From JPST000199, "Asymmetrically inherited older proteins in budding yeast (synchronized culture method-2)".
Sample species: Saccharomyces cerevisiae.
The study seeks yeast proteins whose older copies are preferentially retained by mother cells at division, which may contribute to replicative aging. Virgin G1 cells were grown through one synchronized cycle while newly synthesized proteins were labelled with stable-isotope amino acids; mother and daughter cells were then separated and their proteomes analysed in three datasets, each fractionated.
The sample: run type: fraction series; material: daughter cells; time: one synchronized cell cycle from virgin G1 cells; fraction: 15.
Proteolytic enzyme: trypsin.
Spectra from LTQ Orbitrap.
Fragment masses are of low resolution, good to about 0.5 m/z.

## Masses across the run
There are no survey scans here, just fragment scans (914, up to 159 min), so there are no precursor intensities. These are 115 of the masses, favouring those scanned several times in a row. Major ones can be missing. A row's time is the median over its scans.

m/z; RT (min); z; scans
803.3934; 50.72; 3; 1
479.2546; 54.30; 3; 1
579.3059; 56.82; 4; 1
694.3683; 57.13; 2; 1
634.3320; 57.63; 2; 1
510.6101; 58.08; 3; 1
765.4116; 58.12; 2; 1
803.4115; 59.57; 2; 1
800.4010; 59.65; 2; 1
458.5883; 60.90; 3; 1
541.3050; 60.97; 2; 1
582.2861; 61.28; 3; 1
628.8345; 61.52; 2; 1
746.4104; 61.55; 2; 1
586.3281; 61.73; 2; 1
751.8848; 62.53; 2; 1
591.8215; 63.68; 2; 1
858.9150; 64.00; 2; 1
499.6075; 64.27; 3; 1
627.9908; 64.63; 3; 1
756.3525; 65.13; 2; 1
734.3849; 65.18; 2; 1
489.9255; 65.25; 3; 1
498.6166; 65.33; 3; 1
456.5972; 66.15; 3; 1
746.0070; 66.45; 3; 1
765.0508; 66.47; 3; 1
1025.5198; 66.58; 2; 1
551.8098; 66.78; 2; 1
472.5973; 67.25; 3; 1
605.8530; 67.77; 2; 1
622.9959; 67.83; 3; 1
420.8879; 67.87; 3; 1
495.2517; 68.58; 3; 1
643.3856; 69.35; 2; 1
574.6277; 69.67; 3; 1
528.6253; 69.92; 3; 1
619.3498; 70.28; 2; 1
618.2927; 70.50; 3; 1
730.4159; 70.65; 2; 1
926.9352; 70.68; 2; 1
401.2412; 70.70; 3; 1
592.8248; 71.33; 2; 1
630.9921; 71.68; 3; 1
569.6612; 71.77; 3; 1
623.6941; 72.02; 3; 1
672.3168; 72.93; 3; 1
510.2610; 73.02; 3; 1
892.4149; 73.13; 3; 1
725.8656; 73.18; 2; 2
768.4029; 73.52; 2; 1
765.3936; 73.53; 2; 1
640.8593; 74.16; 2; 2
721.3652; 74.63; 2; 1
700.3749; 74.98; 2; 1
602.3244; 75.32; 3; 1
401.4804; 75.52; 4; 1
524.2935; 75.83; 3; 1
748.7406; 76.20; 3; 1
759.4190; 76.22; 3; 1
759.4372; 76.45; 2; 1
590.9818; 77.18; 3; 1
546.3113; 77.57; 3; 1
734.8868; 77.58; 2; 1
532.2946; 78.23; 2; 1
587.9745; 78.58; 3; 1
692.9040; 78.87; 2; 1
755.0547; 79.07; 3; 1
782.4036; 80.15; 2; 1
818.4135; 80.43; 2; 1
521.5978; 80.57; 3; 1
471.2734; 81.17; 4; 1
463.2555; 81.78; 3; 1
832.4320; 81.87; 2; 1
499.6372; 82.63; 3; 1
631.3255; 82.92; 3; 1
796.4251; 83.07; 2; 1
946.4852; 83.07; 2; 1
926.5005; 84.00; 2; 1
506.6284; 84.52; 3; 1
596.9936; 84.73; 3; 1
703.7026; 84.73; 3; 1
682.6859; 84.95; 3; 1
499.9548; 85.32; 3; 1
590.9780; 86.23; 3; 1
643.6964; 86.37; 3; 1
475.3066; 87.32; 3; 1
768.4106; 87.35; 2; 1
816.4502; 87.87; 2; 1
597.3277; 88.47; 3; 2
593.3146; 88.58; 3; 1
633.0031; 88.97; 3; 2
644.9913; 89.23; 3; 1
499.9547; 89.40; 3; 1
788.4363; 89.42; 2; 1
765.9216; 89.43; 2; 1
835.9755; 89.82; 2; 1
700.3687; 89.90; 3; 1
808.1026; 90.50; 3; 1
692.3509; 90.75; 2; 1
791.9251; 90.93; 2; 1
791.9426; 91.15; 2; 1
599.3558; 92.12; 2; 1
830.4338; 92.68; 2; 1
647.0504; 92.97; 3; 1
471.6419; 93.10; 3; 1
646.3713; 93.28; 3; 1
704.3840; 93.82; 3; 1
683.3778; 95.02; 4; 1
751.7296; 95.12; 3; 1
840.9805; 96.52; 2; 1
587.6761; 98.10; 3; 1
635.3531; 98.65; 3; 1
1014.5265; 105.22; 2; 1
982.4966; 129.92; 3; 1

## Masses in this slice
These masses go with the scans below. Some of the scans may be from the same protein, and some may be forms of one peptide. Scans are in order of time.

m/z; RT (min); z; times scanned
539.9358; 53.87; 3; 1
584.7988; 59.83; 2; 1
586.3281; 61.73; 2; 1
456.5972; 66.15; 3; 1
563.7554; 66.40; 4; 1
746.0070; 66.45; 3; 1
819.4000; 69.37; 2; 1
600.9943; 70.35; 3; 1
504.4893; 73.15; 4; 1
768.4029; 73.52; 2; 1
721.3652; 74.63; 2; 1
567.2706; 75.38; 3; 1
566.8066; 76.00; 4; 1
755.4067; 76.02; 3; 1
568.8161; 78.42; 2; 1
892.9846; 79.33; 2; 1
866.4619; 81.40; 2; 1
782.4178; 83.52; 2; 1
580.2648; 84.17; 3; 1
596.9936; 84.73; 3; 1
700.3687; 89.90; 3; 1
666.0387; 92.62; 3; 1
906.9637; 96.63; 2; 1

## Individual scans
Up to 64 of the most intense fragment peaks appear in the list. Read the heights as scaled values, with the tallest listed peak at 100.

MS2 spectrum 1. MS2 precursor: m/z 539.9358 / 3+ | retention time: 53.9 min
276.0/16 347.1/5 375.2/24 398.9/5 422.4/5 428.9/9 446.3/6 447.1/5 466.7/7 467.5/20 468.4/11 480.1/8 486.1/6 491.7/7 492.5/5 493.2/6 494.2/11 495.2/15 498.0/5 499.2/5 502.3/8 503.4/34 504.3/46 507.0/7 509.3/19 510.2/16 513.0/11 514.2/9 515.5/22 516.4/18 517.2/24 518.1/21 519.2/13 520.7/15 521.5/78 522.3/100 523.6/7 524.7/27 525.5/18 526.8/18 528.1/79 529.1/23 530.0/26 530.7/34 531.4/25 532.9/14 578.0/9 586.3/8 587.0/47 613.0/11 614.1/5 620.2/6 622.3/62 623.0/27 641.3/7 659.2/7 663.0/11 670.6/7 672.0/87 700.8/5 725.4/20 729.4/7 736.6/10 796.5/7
Suggested sequence: C[Carbamidomethyl]DVAVNYAGGLHHAK[Label:13C(6)], probability 0.99
Source protein: Histone deacetylase RPD3 (RPD3, P32561)
Fragment annotation:
ion	m/z
b2	276.0
a3	347.1
b3	375.2
y8++	398.9
b4	446.3
b10++	504.3
y11++	587.0
y12++	622.3
b6-H2O	641.3
b6	659.2
y13++	672.0
y7	725.4
y14++	729.4
y8	796.5

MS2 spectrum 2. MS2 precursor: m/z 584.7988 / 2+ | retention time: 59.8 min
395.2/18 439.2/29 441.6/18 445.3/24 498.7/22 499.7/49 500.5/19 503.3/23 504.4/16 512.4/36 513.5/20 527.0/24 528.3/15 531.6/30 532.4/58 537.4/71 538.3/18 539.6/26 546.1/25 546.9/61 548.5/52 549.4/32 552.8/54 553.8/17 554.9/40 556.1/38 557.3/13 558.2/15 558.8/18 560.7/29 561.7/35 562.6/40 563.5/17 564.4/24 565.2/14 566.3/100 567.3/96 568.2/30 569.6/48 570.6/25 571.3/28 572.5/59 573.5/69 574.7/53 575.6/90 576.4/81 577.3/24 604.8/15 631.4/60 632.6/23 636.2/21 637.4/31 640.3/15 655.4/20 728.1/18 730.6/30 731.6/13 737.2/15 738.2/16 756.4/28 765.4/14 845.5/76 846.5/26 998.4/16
Suggested sequence: YC[Carbamidomethyl]DVVHLTR[Label:13C(6)], probability 0.99
Source protein: Transcription factor PDR1 (PDR1, P12383)
Fragment annotation:
ion	m/z
y3	395.2
b3	439.2
y8++	503.3
y4	532.4
parent-H2O++	575.6
y5	631.4
y5 iso1	632.6
b5	637.4
y6	730.6
y6 iso1	731.6
b6-H2O	756.4
y7	845.5
y7 iso1	846.5

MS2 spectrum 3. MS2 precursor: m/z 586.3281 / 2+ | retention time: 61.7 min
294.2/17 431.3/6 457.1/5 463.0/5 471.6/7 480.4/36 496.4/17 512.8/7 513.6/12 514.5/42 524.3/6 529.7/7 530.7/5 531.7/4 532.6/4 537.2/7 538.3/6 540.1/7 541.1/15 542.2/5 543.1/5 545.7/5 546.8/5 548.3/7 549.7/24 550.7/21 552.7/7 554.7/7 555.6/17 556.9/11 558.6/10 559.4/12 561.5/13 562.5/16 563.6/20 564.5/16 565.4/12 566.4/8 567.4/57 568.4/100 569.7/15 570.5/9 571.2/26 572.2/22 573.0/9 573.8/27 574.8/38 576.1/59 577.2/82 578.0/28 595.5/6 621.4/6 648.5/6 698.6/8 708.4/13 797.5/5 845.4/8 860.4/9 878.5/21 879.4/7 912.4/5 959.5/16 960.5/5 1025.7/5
Suggested sequence: LVNHLATEFK, probability 0.99
Source protein: Heat shock protein SSA3 (SSA3, P09435)
Fragment annotation:
ion	m/z
y2	294.2
y8++	480.4
y4	524.3
b5-H2O	559.4
parent-H2O++	577.2
y5	595.5
y6	708.4
y7	845.4
b8-H2O	860.4
b8	878.5
b8 iso1	879.4
y8	959.5
y8 iso1	960.5
b9	1025.7

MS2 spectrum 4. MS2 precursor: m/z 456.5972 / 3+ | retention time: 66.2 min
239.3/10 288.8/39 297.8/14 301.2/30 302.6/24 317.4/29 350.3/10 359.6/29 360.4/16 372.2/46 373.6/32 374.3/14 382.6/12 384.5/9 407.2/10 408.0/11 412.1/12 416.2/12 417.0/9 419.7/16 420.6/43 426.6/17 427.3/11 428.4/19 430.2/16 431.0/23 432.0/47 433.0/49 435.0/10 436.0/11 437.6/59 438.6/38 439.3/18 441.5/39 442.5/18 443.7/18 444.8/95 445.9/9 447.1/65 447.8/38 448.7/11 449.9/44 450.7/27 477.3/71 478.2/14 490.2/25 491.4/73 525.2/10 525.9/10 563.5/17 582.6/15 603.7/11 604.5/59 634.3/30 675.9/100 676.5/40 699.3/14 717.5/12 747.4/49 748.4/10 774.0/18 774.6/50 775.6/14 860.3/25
Suggested sequence: QNDHVGIILAGPK[Label:13C(6)], probability 0.99
Source protein: Uncharacterized isomerase YHI9 (YHI9, P38765)
Fragment annotation:
ion	m/z
b5++	297.8
y7++	359.6
y9++	437.6
b8++	439.3
y5	491.4
y11++	563.5
y6	604.5
y7	717.5
y8	774.6
y8 iso1	775.6

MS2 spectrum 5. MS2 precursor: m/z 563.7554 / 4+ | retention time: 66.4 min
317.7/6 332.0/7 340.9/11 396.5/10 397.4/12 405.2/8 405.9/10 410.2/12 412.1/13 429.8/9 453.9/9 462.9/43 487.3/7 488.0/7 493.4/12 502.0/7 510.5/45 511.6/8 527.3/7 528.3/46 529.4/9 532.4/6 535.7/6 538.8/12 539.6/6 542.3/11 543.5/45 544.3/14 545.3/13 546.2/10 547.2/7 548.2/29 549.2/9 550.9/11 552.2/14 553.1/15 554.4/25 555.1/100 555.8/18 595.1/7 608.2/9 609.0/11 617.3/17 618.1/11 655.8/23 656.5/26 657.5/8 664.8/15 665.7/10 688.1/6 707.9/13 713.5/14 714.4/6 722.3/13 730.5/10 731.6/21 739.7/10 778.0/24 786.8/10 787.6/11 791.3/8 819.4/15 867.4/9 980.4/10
Suggested sequence: GGGHHSFEDAHTPMLQM[Oxidation]YSK[Label:13C(6)], probability 0.80
Source protein: Fatty acid synthase subunit beta (FAS1, P07149), if the peptide is right
Fragment annotation:
ion	m/z
b7++	340.9
b8++	405.2
b9++	462.9
b14+++	488.0
y8++	510.5
b12++ or b17+++	617.3
y11++	664.8
y18+++ or y12-H2O++	713.5
y12++ or b14-H2O++	722.3
b14++	731.6
y13++	786.8
y6 or b8-H2O	791.3

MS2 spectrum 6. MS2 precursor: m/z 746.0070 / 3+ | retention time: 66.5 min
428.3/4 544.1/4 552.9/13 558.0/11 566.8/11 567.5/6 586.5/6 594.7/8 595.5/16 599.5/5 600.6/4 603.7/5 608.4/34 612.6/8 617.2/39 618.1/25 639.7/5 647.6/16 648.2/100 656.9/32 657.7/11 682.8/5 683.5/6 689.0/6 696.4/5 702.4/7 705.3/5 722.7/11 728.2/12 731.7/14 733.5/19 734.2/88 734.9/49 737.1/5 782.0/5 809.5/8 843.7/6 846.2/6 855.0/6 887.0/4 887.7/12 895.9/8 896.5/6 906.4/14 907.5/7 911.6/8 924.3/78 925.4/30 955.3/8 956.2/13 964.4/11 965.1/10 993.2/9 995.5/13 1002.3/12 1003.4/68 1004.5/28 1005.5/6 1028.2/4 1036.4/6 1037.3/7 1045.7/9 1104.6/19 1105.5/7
Suggested sequence: GGGHHSFEDAHTPMLQMYSK[Label:13C(6)], probability 0.90
Source protein: Fatty acid synthase subunit beta (FAS1, P07149)
Fragment annotation:
ion	m/z
y9++	552.9
b11++	566.8
b12-H2O++	608.4
b12++	617.2
y11++	656.9
b14++	731.7
y15++	895.9
y7	906.4
y7 iso1	907.5
b9	924.3
b9 iso1	925.4
y16++	964.4
b10	995.5
y8	1003.4
y8 iso1	1004.5
y9	1104.6
y9 iso1	1105.5

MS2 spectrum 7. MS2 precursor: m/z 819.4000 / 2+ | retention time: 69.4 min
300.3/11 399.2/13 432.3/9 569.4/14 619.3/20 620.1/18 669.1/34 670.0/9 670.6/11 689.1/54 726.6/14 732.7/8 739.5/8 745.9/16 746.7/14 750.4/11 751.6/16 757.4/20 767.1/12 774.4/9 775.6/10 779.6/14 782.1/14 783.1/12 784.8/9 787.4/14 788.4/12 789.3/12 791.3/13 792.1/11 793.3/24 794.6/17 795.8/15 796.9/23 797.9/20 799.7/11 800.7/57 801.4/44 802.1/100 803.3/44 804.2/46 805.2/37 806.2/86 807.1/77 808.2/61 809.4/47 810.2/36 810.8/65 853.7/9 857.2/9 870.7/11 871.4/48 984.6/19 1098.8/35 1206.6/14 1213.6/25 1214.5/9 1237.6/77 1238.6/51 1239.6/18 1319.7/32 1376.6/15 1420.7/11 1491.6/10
Suggested sequence: FNYDNLNSTHLTAK, probability 0.99
Source protein: Protein PSP1 (PSP1, P50896)
Fragment annotation:
ion	m/z
y4	432.3
y5	569.4
y12++	689.1
y7-H2O or a6	739.5
y13++	745.9
b6-NH3	750.4
y7	757.4
parent-H2O++	810.8
y8	871.4
y9	984.6
y10	1098.8
b10	1206.6
y11	1213.6
y11 iso1	1214.5
b11	1319.7
y12	1376.6
b12	1420.7
b13	1491.6

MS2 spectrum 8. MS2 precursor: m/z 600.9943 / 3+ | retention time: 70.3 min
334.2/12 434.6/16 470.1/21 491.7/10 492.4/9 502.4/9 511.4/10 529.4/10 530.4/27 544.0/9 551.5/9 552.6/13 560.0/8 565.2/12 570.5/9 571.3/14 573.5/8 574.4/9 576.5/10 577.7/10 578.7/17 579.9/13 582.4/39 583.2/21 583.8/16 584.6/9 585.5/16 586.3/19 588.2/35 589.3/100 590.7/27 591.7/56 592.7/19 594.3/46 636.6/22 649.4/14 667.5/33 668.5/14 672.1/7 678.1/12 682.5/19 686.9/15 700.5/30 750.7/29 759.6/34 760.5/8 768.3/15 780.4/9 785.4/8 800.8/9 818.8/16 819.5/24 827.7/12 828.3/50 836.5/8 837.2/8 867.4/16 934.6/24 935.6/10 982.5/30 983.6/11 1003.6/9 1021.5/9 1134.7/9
Suggested sequence: R[Label:13C(6)]NQAETLDSIHTYLK[Label:13C(6)], probability 0.99
Source protein: Uncharacterized protein YLR287C (YLR287C, Q05881)
Fragment annotation:
ion	m/z
y7++	434.6
y8++	491.7
b9++	511.4
y4	530.4
b11++	636.6
y5	667.5
y5 iso1	668.5
b12++	686.9
b13-H2O++	759.6
y6	780.4
b7	819.5
y7	867.4
b8	934.6
b8 iso1	935.6
y8	982.5
y8 iso1	983.6
b9	1021.5
b10	1134.7

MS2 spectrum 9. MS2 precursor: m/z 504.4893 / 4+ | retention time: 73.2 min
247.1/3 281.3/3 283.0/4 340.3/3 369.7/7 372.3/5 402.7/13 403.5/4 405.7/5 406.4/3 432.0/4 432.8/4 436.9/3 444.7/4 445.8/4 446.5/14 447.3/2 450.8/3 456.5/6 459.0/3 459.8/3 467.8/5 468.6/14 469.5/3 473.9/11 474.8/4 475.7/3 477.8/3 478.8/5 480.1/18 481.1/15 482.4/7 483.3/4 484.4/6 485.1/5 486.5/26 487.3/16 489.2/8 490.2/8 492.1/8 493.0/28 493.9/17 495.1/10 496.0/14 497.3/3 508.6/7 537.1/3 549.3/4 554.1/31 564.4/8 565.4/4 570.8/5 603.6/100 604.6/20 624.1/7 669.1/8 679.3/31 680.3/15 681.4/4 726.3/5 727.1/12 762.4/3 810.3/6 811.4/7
Suggested sequence: DHIAAGGKPVC[Carbamidomethyl]VMDAWC[Carbamidomethyl]K, probability 0.99
Source protein: C-22 sterol desaturase ERG5 (ERG5, P54781)
Fragment annotation:
ion	m/z
b12+++	402.7
b10++	473.9
b11++	554.1
b12++	603.6
y5	679.3
y5 iso1	680.3
y6	810.3

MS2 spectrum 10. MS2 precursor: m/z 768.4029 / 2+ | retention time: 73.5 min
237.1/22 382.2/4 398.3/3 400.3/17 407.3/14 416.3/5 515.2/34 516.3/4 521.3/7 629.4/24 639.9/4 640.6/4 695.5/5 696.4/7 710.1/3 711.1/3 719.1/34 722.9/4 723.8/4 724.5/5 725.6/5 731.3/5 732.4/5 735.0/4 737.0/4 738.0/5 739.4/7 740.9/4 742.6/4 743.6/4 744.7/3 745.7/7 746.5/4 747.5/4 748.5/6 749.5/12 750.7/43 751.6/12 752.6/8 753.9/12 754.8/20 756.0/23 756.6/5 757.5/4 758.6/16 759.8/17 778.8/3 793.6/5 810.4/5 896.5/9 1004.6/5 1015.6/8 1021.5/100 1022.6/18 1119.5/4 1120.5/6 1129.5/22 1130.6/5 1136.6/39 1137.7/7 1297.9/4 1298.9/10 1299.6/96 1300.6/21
Suggested sequence: VHYDPNGILNPYK[Label:13C(6)], probability 0.99
Source protein: D-2-hydroxyglutarate--pyruvate transhydrogenase DLD2 (DLD2, P46681)
Fragment annotation:
ion	m/z
b2	237.1
b3-H2O	382.2
b3	400.3
b4	515.2
b4 iso1	516.3
y12++	719.1
y7-NH3	793.6
b8	896.5
y9-NH3	1004.6
y9	1021.5
y9 iso1	1022.6
y10-NH3	1119.5
y10	1136.6
y10 iso1	1137.7
y11	1299.6
y11 iso1	1300.6

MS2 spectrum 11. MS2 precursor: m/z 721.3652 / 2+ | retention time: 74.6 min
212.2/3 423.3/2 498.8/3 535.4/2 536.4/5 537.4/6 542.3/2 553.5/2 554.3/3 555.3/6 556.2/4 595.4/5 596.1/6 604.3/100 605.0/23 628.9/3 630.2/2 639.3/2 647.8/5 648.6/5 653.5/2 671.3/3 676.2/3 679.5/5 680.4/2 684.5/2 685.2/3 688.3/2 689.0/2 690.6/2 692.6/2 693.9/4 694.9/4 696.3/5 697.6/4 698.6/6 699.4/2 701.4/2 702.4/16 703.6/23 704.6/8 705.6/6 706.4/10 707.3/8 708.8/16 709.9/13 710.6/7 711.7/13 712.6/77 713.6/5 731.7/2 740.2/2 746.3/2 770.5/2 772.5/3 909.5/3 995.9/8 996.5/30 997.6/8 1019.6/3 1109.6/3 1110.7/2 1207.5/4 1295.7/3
Suggested sequence: FSPNPGYHLFEK[Label:13C(6)], probability 0.98
Source protein: Putative glucokinase-2 (EMI2, Q04409)
Fragment annotation:
ion	m/z
y4	542.3
y10++	604.3
y5	679.5
y5 iso1	680.4
parent-H2O++	712.6
b7-NH3	746.3
y8	996.5
y8 iso1	997.6
y10	1207.5

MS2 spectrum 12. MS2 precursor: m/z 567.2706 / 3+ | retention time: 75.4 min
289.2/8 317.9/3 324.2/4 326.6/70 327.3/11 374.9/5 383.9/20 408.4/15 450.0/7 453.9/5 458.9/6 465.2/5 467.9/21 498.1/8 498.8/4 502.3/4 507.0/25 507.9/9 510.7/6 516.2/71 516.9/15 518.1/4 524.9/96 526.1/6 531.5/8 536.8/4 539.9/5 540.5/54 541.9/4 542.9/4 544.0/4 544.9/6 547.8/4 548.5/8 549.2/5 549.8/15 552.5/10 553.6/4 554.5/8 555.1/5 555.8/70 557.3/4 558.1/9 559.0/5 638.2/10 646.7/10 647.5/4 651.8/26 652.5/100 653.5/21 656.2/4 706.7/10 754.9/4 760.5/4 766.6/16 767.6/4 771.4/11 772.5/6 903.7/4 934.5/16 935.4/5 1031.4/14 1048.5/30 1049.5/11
Suggested sequence: WHSASSDYNPFLNR[Label:13C(6)], probability 0.99
Source protein: Very-long-chain enoyl-CoA reductase (TSC13, Q99190)
Fragment annotation:
ion	m/z
b2	324.2
y6++	383.9
y3	408.4
b8++	467.9
b9++	524.9
b11++	646.7
y5	652.5
y5 iso1	653.5
b13++	760.5
y6	766.6
y6 iso1	767.6
b7	771.4
b7 iso1	772.5
b8	934.5
b8 iso1	935.4
b9	1048.5
b9 iso1	1049.5

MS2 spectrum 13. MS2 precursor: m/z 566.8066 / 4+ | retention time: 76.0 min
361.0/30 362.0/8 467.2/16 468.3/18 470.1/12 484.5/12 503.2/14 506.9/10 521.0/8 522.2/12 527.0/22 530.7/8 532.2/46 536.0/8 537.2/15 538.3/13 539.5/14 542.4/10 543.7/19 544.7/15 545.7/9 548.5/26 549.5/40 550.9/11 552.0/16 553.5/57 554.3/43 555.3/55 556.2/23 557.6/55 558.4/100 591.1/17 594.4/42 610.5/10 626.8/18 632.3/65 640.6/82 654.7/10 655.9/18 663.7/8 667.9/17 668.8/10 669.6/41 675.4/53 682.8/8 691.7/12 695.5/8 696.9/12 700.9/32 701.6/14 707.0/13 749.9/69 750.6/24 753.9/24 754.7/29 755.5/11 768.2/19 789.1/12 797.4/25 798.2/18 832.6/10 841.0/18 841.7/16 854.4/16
Suggested sequence: QLENVSSNIVKNAEQHNLVK, probability 0.99
Source protein: Small ribosomal subunit protein uS10 (RPS20, P38701)
Fragment annotation:
ion	m/z
b4-H2O	467.2
y14+++	532.2
y10++	591.1
y5	610.5
y17+++	632.3
y11++	640.6
b12++	663.7
y18+++	675.4
y12++	696.9
y13++	753.9
y14++	797.4
y15++	841.0
b8-H2O	854.4

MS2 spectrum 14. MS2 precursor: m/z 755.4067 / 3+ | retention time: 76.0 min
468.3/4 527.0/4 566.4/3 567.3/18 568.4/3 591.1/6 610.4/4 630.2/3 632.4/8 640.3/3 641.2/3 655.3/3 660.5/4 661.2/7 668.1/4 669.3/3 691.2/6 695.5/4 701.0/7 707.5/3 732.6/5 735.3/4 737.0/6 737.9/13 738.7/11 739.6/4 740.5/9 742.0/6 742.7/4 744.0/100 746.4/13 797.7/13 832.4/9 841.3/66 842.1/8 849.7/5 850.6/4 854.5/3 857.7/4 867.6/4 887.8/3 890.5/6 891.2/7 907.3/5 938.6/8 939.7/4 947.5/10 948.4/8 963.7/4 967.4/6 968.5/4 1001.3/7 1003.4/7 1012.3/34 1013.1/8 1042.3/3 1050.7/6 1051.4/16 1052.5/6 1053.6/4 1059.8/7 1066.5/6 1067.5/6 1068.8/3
Same neutral mass as scan 13, in a different charge state and at about the same time. The peaks in common include scan 13's y5, y14++ and y15++.
Suggested sequence: QLENVSSNIVKNAEQHNLVK, probability 0.99
Source protein: Small ribosomal subunit protein uS10 (RPS20, P38701)
Fragment annotation:
ion	m/z
b5-NH3	567.3
b5-NH3 iso1	568.4
y5	610.4
b7-H2O	740.5
y14++	797.7
y15-H2O++ or y15-NH3++	832.4
y15++	841.3
y7	867.6
y8	938.6
y8 iso1	939.7
y17++	947.5
y18++	1012.3

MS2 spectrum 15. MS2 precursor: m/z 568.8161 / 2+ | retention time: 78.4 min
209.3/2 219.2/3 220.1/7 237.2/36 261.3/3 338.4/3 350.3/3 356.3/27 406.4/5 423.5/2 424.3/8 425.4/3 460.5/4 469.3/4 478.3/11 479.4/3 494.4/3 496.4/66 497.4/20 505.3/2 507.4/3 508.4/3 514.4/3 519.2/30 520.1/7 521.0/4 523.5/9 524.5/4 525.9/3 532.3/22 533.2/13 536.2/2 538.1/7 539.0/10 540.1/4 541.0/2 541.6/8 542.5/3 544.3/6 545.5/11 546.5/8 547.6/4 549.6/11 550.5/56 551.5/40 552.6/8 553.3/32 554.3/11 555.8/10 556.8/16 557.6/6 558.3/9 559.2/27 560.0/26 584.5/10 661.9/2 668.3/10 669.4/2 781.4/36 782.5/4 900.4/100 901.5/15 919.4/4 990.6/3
Suggested sequence: VHLIDFGMAK[Label:13C(6)], probability 0.95
Source protein: Casein kinase I homolog 2 (YCK2, P23292)
Fragment annotation:
ion	m/z
b2-H2O	219.2
b2	237.2
b3	350.3
y9++	519.2
y5	559.2
y8	900.4
y8 iso1	901.5

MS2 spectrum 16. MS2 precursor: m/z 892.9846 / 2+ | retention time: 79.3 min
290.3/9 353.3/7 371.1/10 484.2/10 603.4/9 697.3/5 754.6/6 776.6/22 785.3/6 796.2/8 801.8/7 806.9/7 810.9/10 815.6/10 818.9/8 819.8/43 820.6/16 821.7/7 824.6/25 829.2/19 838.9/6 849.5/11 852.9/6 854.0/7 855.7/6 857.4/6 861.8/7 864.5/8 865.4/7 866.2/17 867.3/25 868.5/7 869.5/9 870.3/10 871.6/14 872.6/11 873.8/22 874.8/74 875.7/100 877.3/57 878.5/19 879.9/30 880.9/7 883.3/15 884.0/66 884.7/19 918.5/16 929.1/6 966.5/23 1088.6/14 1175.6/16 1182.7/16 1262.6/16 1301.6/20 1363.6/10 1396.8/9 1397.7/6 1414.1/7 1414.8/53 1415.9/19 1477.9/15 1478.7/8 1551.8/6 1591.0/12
Suggested sequence: HGINTSSGIVSELIHSK[Label:13C(6)], probability 0.99
Source protein: NADPH-dependent aldehyde reductase ARI1 (ARI1, P53111)
Fragment annotation:
ion	m/z
b3-H2O	290.3
y5	603.4
b7	697.3
b8	754.6
y15++	796.2
y16-H2O++	815.6
y7	819.8
y7 iso1	820.6
y16++	824.6
b9-H2O	849.5
b9	867.3
b9 iso1	868.5
parent-H2O++	884.0
y8	918.5
b10	966.5
y10	1088.6
y11	1175.6
b12	1182.7
y12	1262.6
y13	1363.6
y14	1477.9
y14 iso1	1478.7
y15	1591.0

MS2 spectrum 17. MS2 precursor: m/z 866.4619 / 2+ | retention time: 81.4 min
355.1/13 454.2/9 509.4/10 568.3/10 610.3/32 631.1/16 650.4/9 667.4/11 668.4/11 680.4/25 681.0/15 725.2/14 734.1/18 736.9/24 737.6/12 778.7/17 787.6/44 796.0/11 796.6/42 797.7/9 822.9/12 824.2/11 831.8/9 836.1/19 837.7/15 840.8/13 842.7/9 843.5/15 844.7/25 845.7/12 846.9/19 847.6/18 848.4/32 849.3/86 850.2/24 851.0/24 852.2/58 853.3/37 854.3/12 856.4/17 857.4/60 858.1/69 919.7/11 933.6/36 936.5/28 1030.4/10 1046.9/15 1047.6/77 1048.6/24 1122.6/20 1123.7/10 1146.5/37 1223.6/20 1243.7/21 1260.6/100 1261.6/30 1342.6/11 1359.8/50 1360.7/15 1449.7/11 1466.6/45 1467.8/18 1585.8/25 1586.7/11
Suggested sequence: SATIVNVNHWTNELK[Label:13C(6)], probability 0.99
Source protein: Proteasome activator BLM10 (BLM10, P43583)
Fragment annotation:
ion	m/z
b4-H2O	355.1
b5-H2O	454.2
y4	509.4
b6-H2O	568.3
y5	610.3
y10++	631.1
b7-H2O	667.4
y11++	680.4
y12++	736.9
y13++	787.6
y6	796.6
y6 iso1	797.7
y14++	822.9
parent-H2O++	857.4
y7	933.6
b9	936.5
y8	1047.6
y8 iso1	1048.6
b10	1122.6
b10 iso1	1123.7
y9	1146.5
b11	1223.6
y10	1260.6
y10 iso1	1261.6
y11	1359.8
y11 iso1	1360.7
b13-NH3	1449.7
b13	1466.6
b13 iso1	1467.8

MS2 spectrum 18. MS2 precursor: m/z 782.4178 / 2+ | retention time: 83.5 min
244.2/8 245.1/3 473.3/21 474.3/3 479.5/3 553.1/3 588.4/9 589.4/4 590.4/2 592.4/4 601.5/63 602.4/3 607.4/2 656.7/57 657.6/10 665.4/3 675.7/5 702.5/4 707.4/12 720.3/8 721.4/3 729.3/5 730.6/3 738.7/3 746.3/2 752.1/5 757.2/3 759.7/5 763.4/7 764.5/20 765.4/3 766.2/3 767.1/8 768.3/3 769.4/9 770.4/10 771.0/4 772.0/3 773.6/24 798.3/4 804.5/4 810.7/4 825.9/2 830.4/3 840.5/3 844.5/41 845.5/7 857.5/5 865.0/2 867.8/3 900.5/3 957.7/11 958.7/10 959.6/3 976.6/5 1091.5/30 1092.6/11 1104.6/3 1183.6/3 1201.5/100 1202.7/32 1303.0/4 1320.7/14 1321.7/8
Suggested sequence: SFQPFIHLDTQPK[Label:13C(6)], probability 0.99
Source protein: Dolichyl-diphosphooligosaccharide--protein glycosyltransferase subunit OST5 (OST5, Q92316)
Fragment annotation:
ion	m/z
y10++	601.5
b5	607.4
y11++	665.4
y6	707.4
b6	720.3
b6 iso1	721.4
parent-H2O++	773.6
b7-NH3	840.5
y7	844.5
y7 iso1	845.5
b7	857.5
y8	957.7
y9	1104.6
y10-H2O	1183.6
y10	1201.5

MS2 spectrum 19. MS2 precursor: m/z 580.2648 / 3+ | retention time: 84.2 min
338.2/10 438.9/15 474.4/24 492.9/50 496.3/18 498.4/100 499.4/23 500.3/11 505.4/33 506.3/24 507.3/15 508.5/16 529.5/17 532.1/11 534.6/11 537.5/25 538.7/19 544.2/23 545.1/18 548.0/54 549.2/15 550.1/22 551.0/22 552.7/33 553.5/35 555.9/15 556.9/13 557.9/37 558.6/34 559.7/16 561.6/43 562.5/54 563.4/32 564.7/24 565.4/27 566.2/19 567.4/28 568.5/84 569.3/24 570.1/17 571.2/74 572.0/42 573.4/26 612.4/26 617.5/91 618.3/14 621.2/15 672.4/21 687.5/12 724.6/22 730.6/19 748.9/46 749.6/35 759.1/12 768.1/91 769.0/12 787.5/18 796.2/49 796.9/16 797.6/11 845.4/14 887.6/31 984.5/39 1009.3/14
Suggested sequence: FGSFC[Carbamidomethyl]HSADILC[Carbamidomethyl]YR[Label:13C(6)], probability 0.99
Source protein: Nucleoporin NUP157 (NUP157, P40064)
Fragment annotation:
ion	m/z
b9++	505.4
b10++	561.6
y9++	571.2
y4	617.5
y11++	724.6
y12++	768.1
y13++	796.2
y6	845.4
b9	1009.3

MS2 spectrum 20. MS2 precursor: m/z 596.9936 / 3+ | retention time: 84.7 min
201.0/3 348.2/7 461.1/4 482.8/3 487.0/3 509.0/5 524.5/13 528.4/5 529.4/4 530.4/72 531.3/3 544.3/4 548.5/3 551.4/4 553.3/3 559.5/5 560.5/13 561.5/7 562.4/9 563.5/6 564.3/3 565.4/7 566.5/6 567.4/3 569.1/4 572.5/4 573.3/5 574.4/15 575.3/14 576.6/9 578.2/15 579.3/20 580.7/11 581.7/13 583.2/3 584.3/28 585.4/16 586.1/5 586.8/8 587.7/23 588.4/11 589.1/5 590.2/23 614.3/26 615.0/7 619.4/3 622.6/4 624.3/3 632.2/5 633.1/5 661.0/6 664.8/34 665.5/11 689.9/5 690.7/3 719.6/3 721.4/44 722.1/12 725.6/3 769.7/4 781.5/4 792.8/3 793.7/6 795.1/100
Suggested sequence: not identified

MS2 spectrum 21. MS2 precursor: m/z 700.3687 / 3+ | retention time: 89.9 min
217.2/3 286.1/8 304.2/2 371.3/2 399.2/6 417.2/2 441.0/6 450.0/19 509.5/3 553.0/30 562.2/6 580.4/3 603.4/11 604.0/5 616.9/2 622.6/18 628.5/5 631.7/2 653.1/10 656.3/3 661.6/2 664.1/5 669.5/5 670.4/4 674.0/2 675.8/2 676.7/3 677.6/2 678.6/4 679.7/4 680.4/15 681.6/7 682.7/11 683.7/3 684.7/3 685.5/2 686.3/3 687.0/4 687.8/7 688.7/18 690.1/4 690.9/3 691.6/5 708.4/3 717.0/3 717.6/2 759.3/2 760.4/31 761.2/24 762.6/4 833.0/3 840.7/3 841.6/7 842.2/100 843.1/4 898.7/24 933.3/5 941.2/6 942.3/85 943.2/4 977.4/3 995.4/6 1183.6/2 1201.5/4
Suggested sequence: SESIYSQVTSLHPAYIAAR[Label:13C(6)], probability 0.99
Source protein: RNA polymerase-associated protein CTR9 (CTR9, P89105)
Fragment annotation:
ion	m/z
b2	217.2
b3-H2O	286.1
b3	304.2
b4-H2O	399.2
b4	417.2
y9++	509.5
y10++	553.0
b5	580.4
y11++	603.4
y17-H2O+++	622.6
y12++	653.1
y13++	717.0
y14++	760.4
y15++	842.2
y16++	898.7
y17++	942.3
b9	995.4

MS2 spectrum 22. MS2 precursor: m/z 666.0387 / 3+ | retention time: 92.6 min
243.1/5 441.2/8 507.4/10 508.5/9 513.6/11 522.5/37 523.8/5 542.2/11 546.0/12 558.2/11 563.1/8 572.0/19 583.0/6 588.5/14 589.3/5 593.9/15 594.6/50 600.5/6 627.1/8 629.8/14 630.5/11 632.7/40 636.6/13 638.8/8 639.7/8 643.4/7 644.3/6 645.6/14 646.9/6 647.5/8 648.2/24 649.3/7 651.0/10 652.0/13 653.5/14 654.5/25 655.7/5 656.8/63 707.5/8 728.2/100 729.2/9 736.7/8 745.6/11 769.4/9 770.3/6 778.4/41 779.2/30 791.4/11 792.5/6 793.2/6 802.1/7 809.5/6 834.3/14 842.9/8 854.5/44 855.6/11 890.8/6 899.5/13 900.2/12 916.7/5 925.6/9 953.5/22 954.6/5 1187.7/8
Suggested sequence: TPNQTPVAPHVFAEILQK[Label:13C(6)], probability 0.99
Source protein: NuA3 HAT complex component NTO1 (NTO1, Q12311)
Fragment annotation:
ion	m/z
b4	441.2
y4	507.4
b10++	522.5
b5	542.2
y9++	546.0
b11++	572.0
y10++	594.6
y11++	629.8
y17+++	632.7
b12-H2O++ or y5	636.6
b12++	645.6
y6	707.5
y13++	728.2
b14++	745.6
y14++	778.4
b8-H2O	791.4
b8-H2O iso1	792.5
b15++	802.1
b8	809.5
y15++	842.9
y7	854.5
y7 iso1	855.6
y16++	899.5
y8	953.5
y8 iso1	954.6
y10	1187.7

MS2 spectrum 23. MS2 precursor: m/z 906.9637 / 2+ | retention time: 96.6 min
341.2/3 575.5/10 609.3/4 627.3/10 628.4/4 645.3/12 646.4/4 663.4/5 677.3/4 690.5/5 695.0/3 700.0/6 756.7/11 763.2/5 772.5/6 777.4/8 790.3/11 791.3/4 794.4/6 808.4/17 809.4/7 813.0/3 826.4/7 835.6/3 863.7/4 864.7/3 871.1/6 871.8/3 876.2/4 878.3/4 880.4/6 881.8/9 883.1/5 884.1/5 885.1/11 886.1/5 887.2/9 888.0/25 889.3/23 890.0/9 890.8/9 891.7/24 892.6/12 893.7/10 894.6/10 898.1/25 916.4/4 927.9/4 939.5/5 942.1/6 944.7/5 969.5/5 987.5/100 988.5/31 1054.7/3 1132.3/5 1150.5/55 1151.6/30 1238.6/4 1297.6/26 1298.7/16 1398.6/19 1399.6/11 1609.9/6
Suggested sequence: STLLTFYPLSDAYHGK, probability 0.99
Source protein: Nucleoporin NUP120 (NUP120, P35729)
Fragment annotation:
ion	m/z
y3	341.2
b6-H2O	645.3
b6-H2O iso1	646.4
b6	663.4
y12++	700.0
y13++	756.7
y7	777.4
b7-H2O	808.4
b7-H2O iso1	809.4
y14++	813.0
b7	826.4
parent-H2O++	898.1
y9-H2O	969.5
y9	987.5
y9 iso1	988.5
y10	1150.5
y10 iso1	1151.6
b11	1238.6
y11	1297.6
y11 iso1	1298.7
y12	1398.6
y12 iso1	1399.6
b14	1609.9

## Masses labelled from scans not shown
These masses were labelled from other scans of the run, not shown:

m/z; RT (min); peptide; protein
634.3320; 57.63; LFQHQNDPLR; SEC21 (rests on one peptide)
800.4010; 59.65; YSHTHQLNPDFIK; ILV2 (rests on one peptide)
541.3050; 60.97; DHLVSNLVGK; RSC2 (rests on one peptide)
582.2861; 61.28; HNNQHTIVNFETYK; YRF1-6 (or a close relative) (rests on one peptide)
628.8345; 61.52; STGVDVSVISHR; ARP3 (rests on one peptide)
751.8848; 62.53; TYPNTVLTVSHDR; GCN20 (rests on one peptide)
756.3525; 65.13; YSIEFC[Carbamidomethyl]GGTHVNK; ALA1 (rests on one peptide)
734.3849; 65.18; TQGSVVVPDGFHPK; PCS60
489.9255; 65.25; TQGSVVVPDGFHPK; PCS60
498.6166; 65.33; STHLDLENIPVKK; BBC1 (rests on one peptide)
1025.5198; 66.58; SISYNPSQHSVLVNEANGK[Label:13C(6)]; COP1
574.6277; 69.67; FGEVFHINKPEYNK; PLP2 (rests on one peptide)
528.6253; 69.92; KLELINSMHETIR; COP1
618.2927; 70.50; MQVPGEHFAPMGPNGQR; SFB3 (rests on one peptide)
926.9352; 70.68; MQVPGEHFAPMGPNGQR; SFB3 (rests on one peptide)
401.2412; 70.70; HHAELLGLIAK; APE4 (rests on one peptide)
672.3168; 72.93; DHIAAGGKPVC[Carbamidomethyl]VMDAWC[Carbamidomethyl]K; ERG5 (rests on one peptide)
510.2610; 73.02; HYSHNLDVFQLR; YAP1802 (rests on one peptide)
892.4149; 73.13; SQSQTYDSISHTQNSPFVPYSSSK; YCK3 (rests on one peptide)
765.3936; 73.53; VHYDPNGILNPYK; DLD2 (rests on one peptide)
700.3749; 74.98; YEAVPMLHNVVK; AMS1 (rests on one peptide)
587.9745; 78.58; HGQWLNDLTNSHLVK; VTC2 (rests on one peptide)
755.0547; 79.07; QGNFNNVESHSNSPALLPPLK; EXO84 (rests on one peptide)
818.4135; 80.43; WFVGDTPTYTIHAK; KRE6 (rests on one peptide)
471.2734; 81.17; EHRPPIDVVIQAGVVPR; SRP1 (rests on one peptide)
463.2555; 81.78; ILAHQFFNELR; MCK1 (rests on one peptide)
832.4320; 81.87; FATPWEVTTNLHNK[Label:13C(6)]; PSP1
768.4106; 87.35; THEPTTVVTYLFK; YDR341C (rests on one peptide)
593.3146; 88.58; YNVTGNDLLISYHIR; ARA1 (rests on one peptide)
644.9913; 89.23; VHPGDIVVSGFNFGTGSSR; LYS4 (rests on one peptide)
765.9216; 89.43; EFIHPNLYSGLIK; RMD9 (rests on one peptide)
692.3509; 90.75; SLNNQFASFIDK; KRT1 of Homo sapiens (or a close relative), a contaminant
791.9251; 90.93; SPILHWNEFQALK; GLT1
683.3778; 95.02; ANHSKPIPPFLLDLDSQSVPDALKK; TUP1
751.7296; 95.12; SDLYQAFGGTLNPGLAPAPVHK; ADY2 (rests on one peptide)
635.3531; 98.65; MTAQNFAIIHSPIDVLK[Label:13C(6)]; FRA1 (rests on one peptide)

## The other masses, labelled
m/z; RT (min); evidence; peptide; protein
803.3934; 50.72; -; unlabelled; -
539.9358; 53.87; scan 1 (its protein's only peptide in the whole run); C[Carbamidomethyl]DVAVNYAGGLHHAK[Label:13C(6)]; RPD3 (rests on one peptide)
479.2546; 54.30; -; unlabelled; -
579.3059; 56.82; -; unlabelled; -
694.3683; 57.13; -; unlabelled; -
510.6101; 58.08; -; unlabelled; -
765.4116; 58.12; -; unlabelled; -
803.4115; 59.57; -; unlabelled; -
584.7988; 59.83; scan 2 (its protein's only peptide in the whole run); YC[Carbamidomethyl]DVVHLTR[Label:13C(6)]; PDR1 (rests on one peptide)
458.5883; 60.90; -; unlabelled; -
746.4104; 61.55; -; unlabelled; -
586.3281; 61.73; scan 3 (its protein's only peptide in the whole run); LVNHLATEFK; SSA3 (rests on one peptide)
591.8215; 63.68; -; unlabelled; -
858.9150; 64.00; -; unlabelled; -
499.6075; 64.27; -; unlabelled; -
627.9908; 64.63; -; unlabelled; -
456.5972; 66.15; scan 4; QNDHVGIILAGPK[Label:13C(6)]; YHI9
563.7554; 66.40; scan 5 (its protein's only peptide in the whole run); GGGHHSFEDAHTPMLQM[Oxidation]YSK[Label:13C(6)] (uncertain); FAS1, if the peptide is right (rests on one peptide)
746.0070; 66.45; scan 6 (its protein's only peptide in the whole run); GGGHHSFEDAHTPMLQMYSK[Label:13C(6)]; FAS1 (rests on one peptide)
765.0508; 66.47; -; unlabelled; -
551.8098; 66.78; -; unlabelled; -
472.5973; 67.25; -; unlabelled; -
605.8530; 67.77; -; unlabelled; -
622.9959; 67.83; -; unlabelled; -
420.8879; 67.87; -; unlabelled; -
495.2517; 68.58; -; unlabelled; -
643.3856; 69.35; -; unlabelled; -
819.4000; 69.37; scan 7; FNYDNLNSTHLTAK; PSP1
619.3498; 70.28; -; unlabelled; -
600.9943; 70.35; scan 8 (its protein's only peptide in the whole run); R[Label:13C(6)]NQAETLDSIHTYLK[Label:13C(6)]; YLR287C (rests on one peptide)
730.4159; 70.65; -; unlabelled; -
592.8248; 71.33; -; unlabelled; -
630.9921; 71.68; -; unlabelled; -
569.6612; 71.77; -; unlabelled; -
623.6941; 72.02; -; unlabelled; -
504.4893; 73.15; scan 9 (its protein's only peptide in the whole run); DHIAAGGKPVC[Carbamidomethyl]VMDAWC[Carbamidomethyl]K; ERG5 (rests on one peptide)
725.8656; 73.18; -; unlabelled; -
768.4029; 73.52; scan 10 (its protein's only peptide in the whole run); VHYDPNGILNPYK[Label:13C(6)]; DLD2 (rests on one peptide)
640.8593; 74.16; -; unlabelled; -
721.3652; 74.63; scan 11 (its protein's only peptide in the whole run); FSPNPGYHLFEK[Label:13C(6)]; EMI2 (rests on one peptide)
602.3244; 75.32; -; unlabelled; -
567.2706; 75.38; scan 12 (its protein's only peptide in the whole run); WHSASSDYNPFLNR[Label:13C(6)]; TSC13 (rests on one peptide)
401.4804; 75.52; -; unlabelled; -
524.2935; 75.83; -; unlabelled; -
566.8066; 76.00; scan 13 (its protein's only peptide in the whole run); QLENVSSNIVKNAEQHNLVK; RPS20 (rests on one peptide)
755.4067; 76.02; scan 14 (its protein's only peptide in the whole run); QLENVSSNIVKNAEQHNLVK; RPS20 (rests on one peptide)
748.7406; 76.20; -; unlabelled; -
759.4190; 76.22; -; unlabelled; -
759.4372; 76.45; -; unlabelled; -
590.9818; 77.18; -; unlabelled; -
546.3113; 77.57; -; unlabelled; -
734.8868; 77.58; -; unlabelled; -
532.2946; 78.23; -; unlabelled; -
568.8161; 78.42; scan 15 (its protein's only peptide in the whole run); VHLIDFGMAK[Label:13C(6)]; YCK2 (rests on one peptide)
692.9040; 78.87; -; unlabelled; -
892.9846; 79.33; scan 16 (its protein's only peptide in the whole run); HGINTSSGIVSELIHSK[Label:13C(6)]; ARI1 (rests on one peptide)
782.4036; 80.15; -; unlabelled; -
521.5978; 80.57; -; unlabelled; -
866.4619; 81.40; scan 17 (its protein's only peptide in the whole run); SATIVNVNHWTNELK[Label:13C(6)]; BLM10 (rests on one peptide)
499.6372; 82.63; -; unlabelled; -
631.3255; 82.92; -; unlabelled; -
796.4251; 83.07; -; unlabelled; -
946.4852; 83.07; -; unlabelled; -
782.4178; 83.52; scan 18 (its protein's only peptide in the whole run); SFQPFIHLDTQPK[Label:13C(6)]; OST5 (rests on one peptide)
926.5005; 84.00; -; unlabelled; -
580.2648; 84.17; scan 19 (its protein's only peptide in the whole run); FGSFC[Carbamidomethyl]HSADILC[Carbamidomethyl]YR[Label:13C(6)]; NUP157 (rests on one peptide)
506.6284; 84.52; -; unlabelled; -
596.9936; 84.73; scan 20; unlabelled; -
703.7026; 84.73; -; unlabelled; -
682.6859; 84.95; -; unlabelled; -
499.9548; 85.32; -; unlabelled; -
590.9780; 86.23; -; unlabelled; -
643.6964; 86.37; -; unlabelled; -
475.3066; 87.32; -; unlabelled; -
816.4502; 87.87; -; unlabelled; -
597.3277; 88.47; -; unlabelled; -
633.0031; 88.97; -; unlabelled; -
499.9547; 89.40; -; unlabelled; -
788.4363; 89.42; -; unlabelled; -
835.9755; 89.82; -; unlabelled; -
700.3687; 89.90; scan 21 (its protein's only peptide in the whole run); SESIYSQVTSLHPAYIAAR[Label:13C(6)]; CTR9 (rests on one peptide)
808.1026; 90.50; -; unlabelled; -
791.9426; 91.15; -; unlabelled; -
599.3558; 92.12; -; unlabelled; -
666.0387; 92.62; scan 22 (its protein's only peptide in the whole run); TPNQTPVAPHVFAEILQK[Label:13C(6)]; NTO1 (rests on one peptide)
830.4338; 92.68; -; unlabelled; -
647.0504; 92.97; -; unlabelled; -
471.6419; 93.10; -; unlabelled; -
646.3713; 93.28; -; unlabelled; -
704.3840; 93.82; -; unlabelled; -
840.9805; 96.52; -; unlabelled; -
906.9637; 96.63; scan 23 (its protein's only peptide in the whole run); STLLTFYPLSDAYHGK; NUP120 (rests on one peptide)
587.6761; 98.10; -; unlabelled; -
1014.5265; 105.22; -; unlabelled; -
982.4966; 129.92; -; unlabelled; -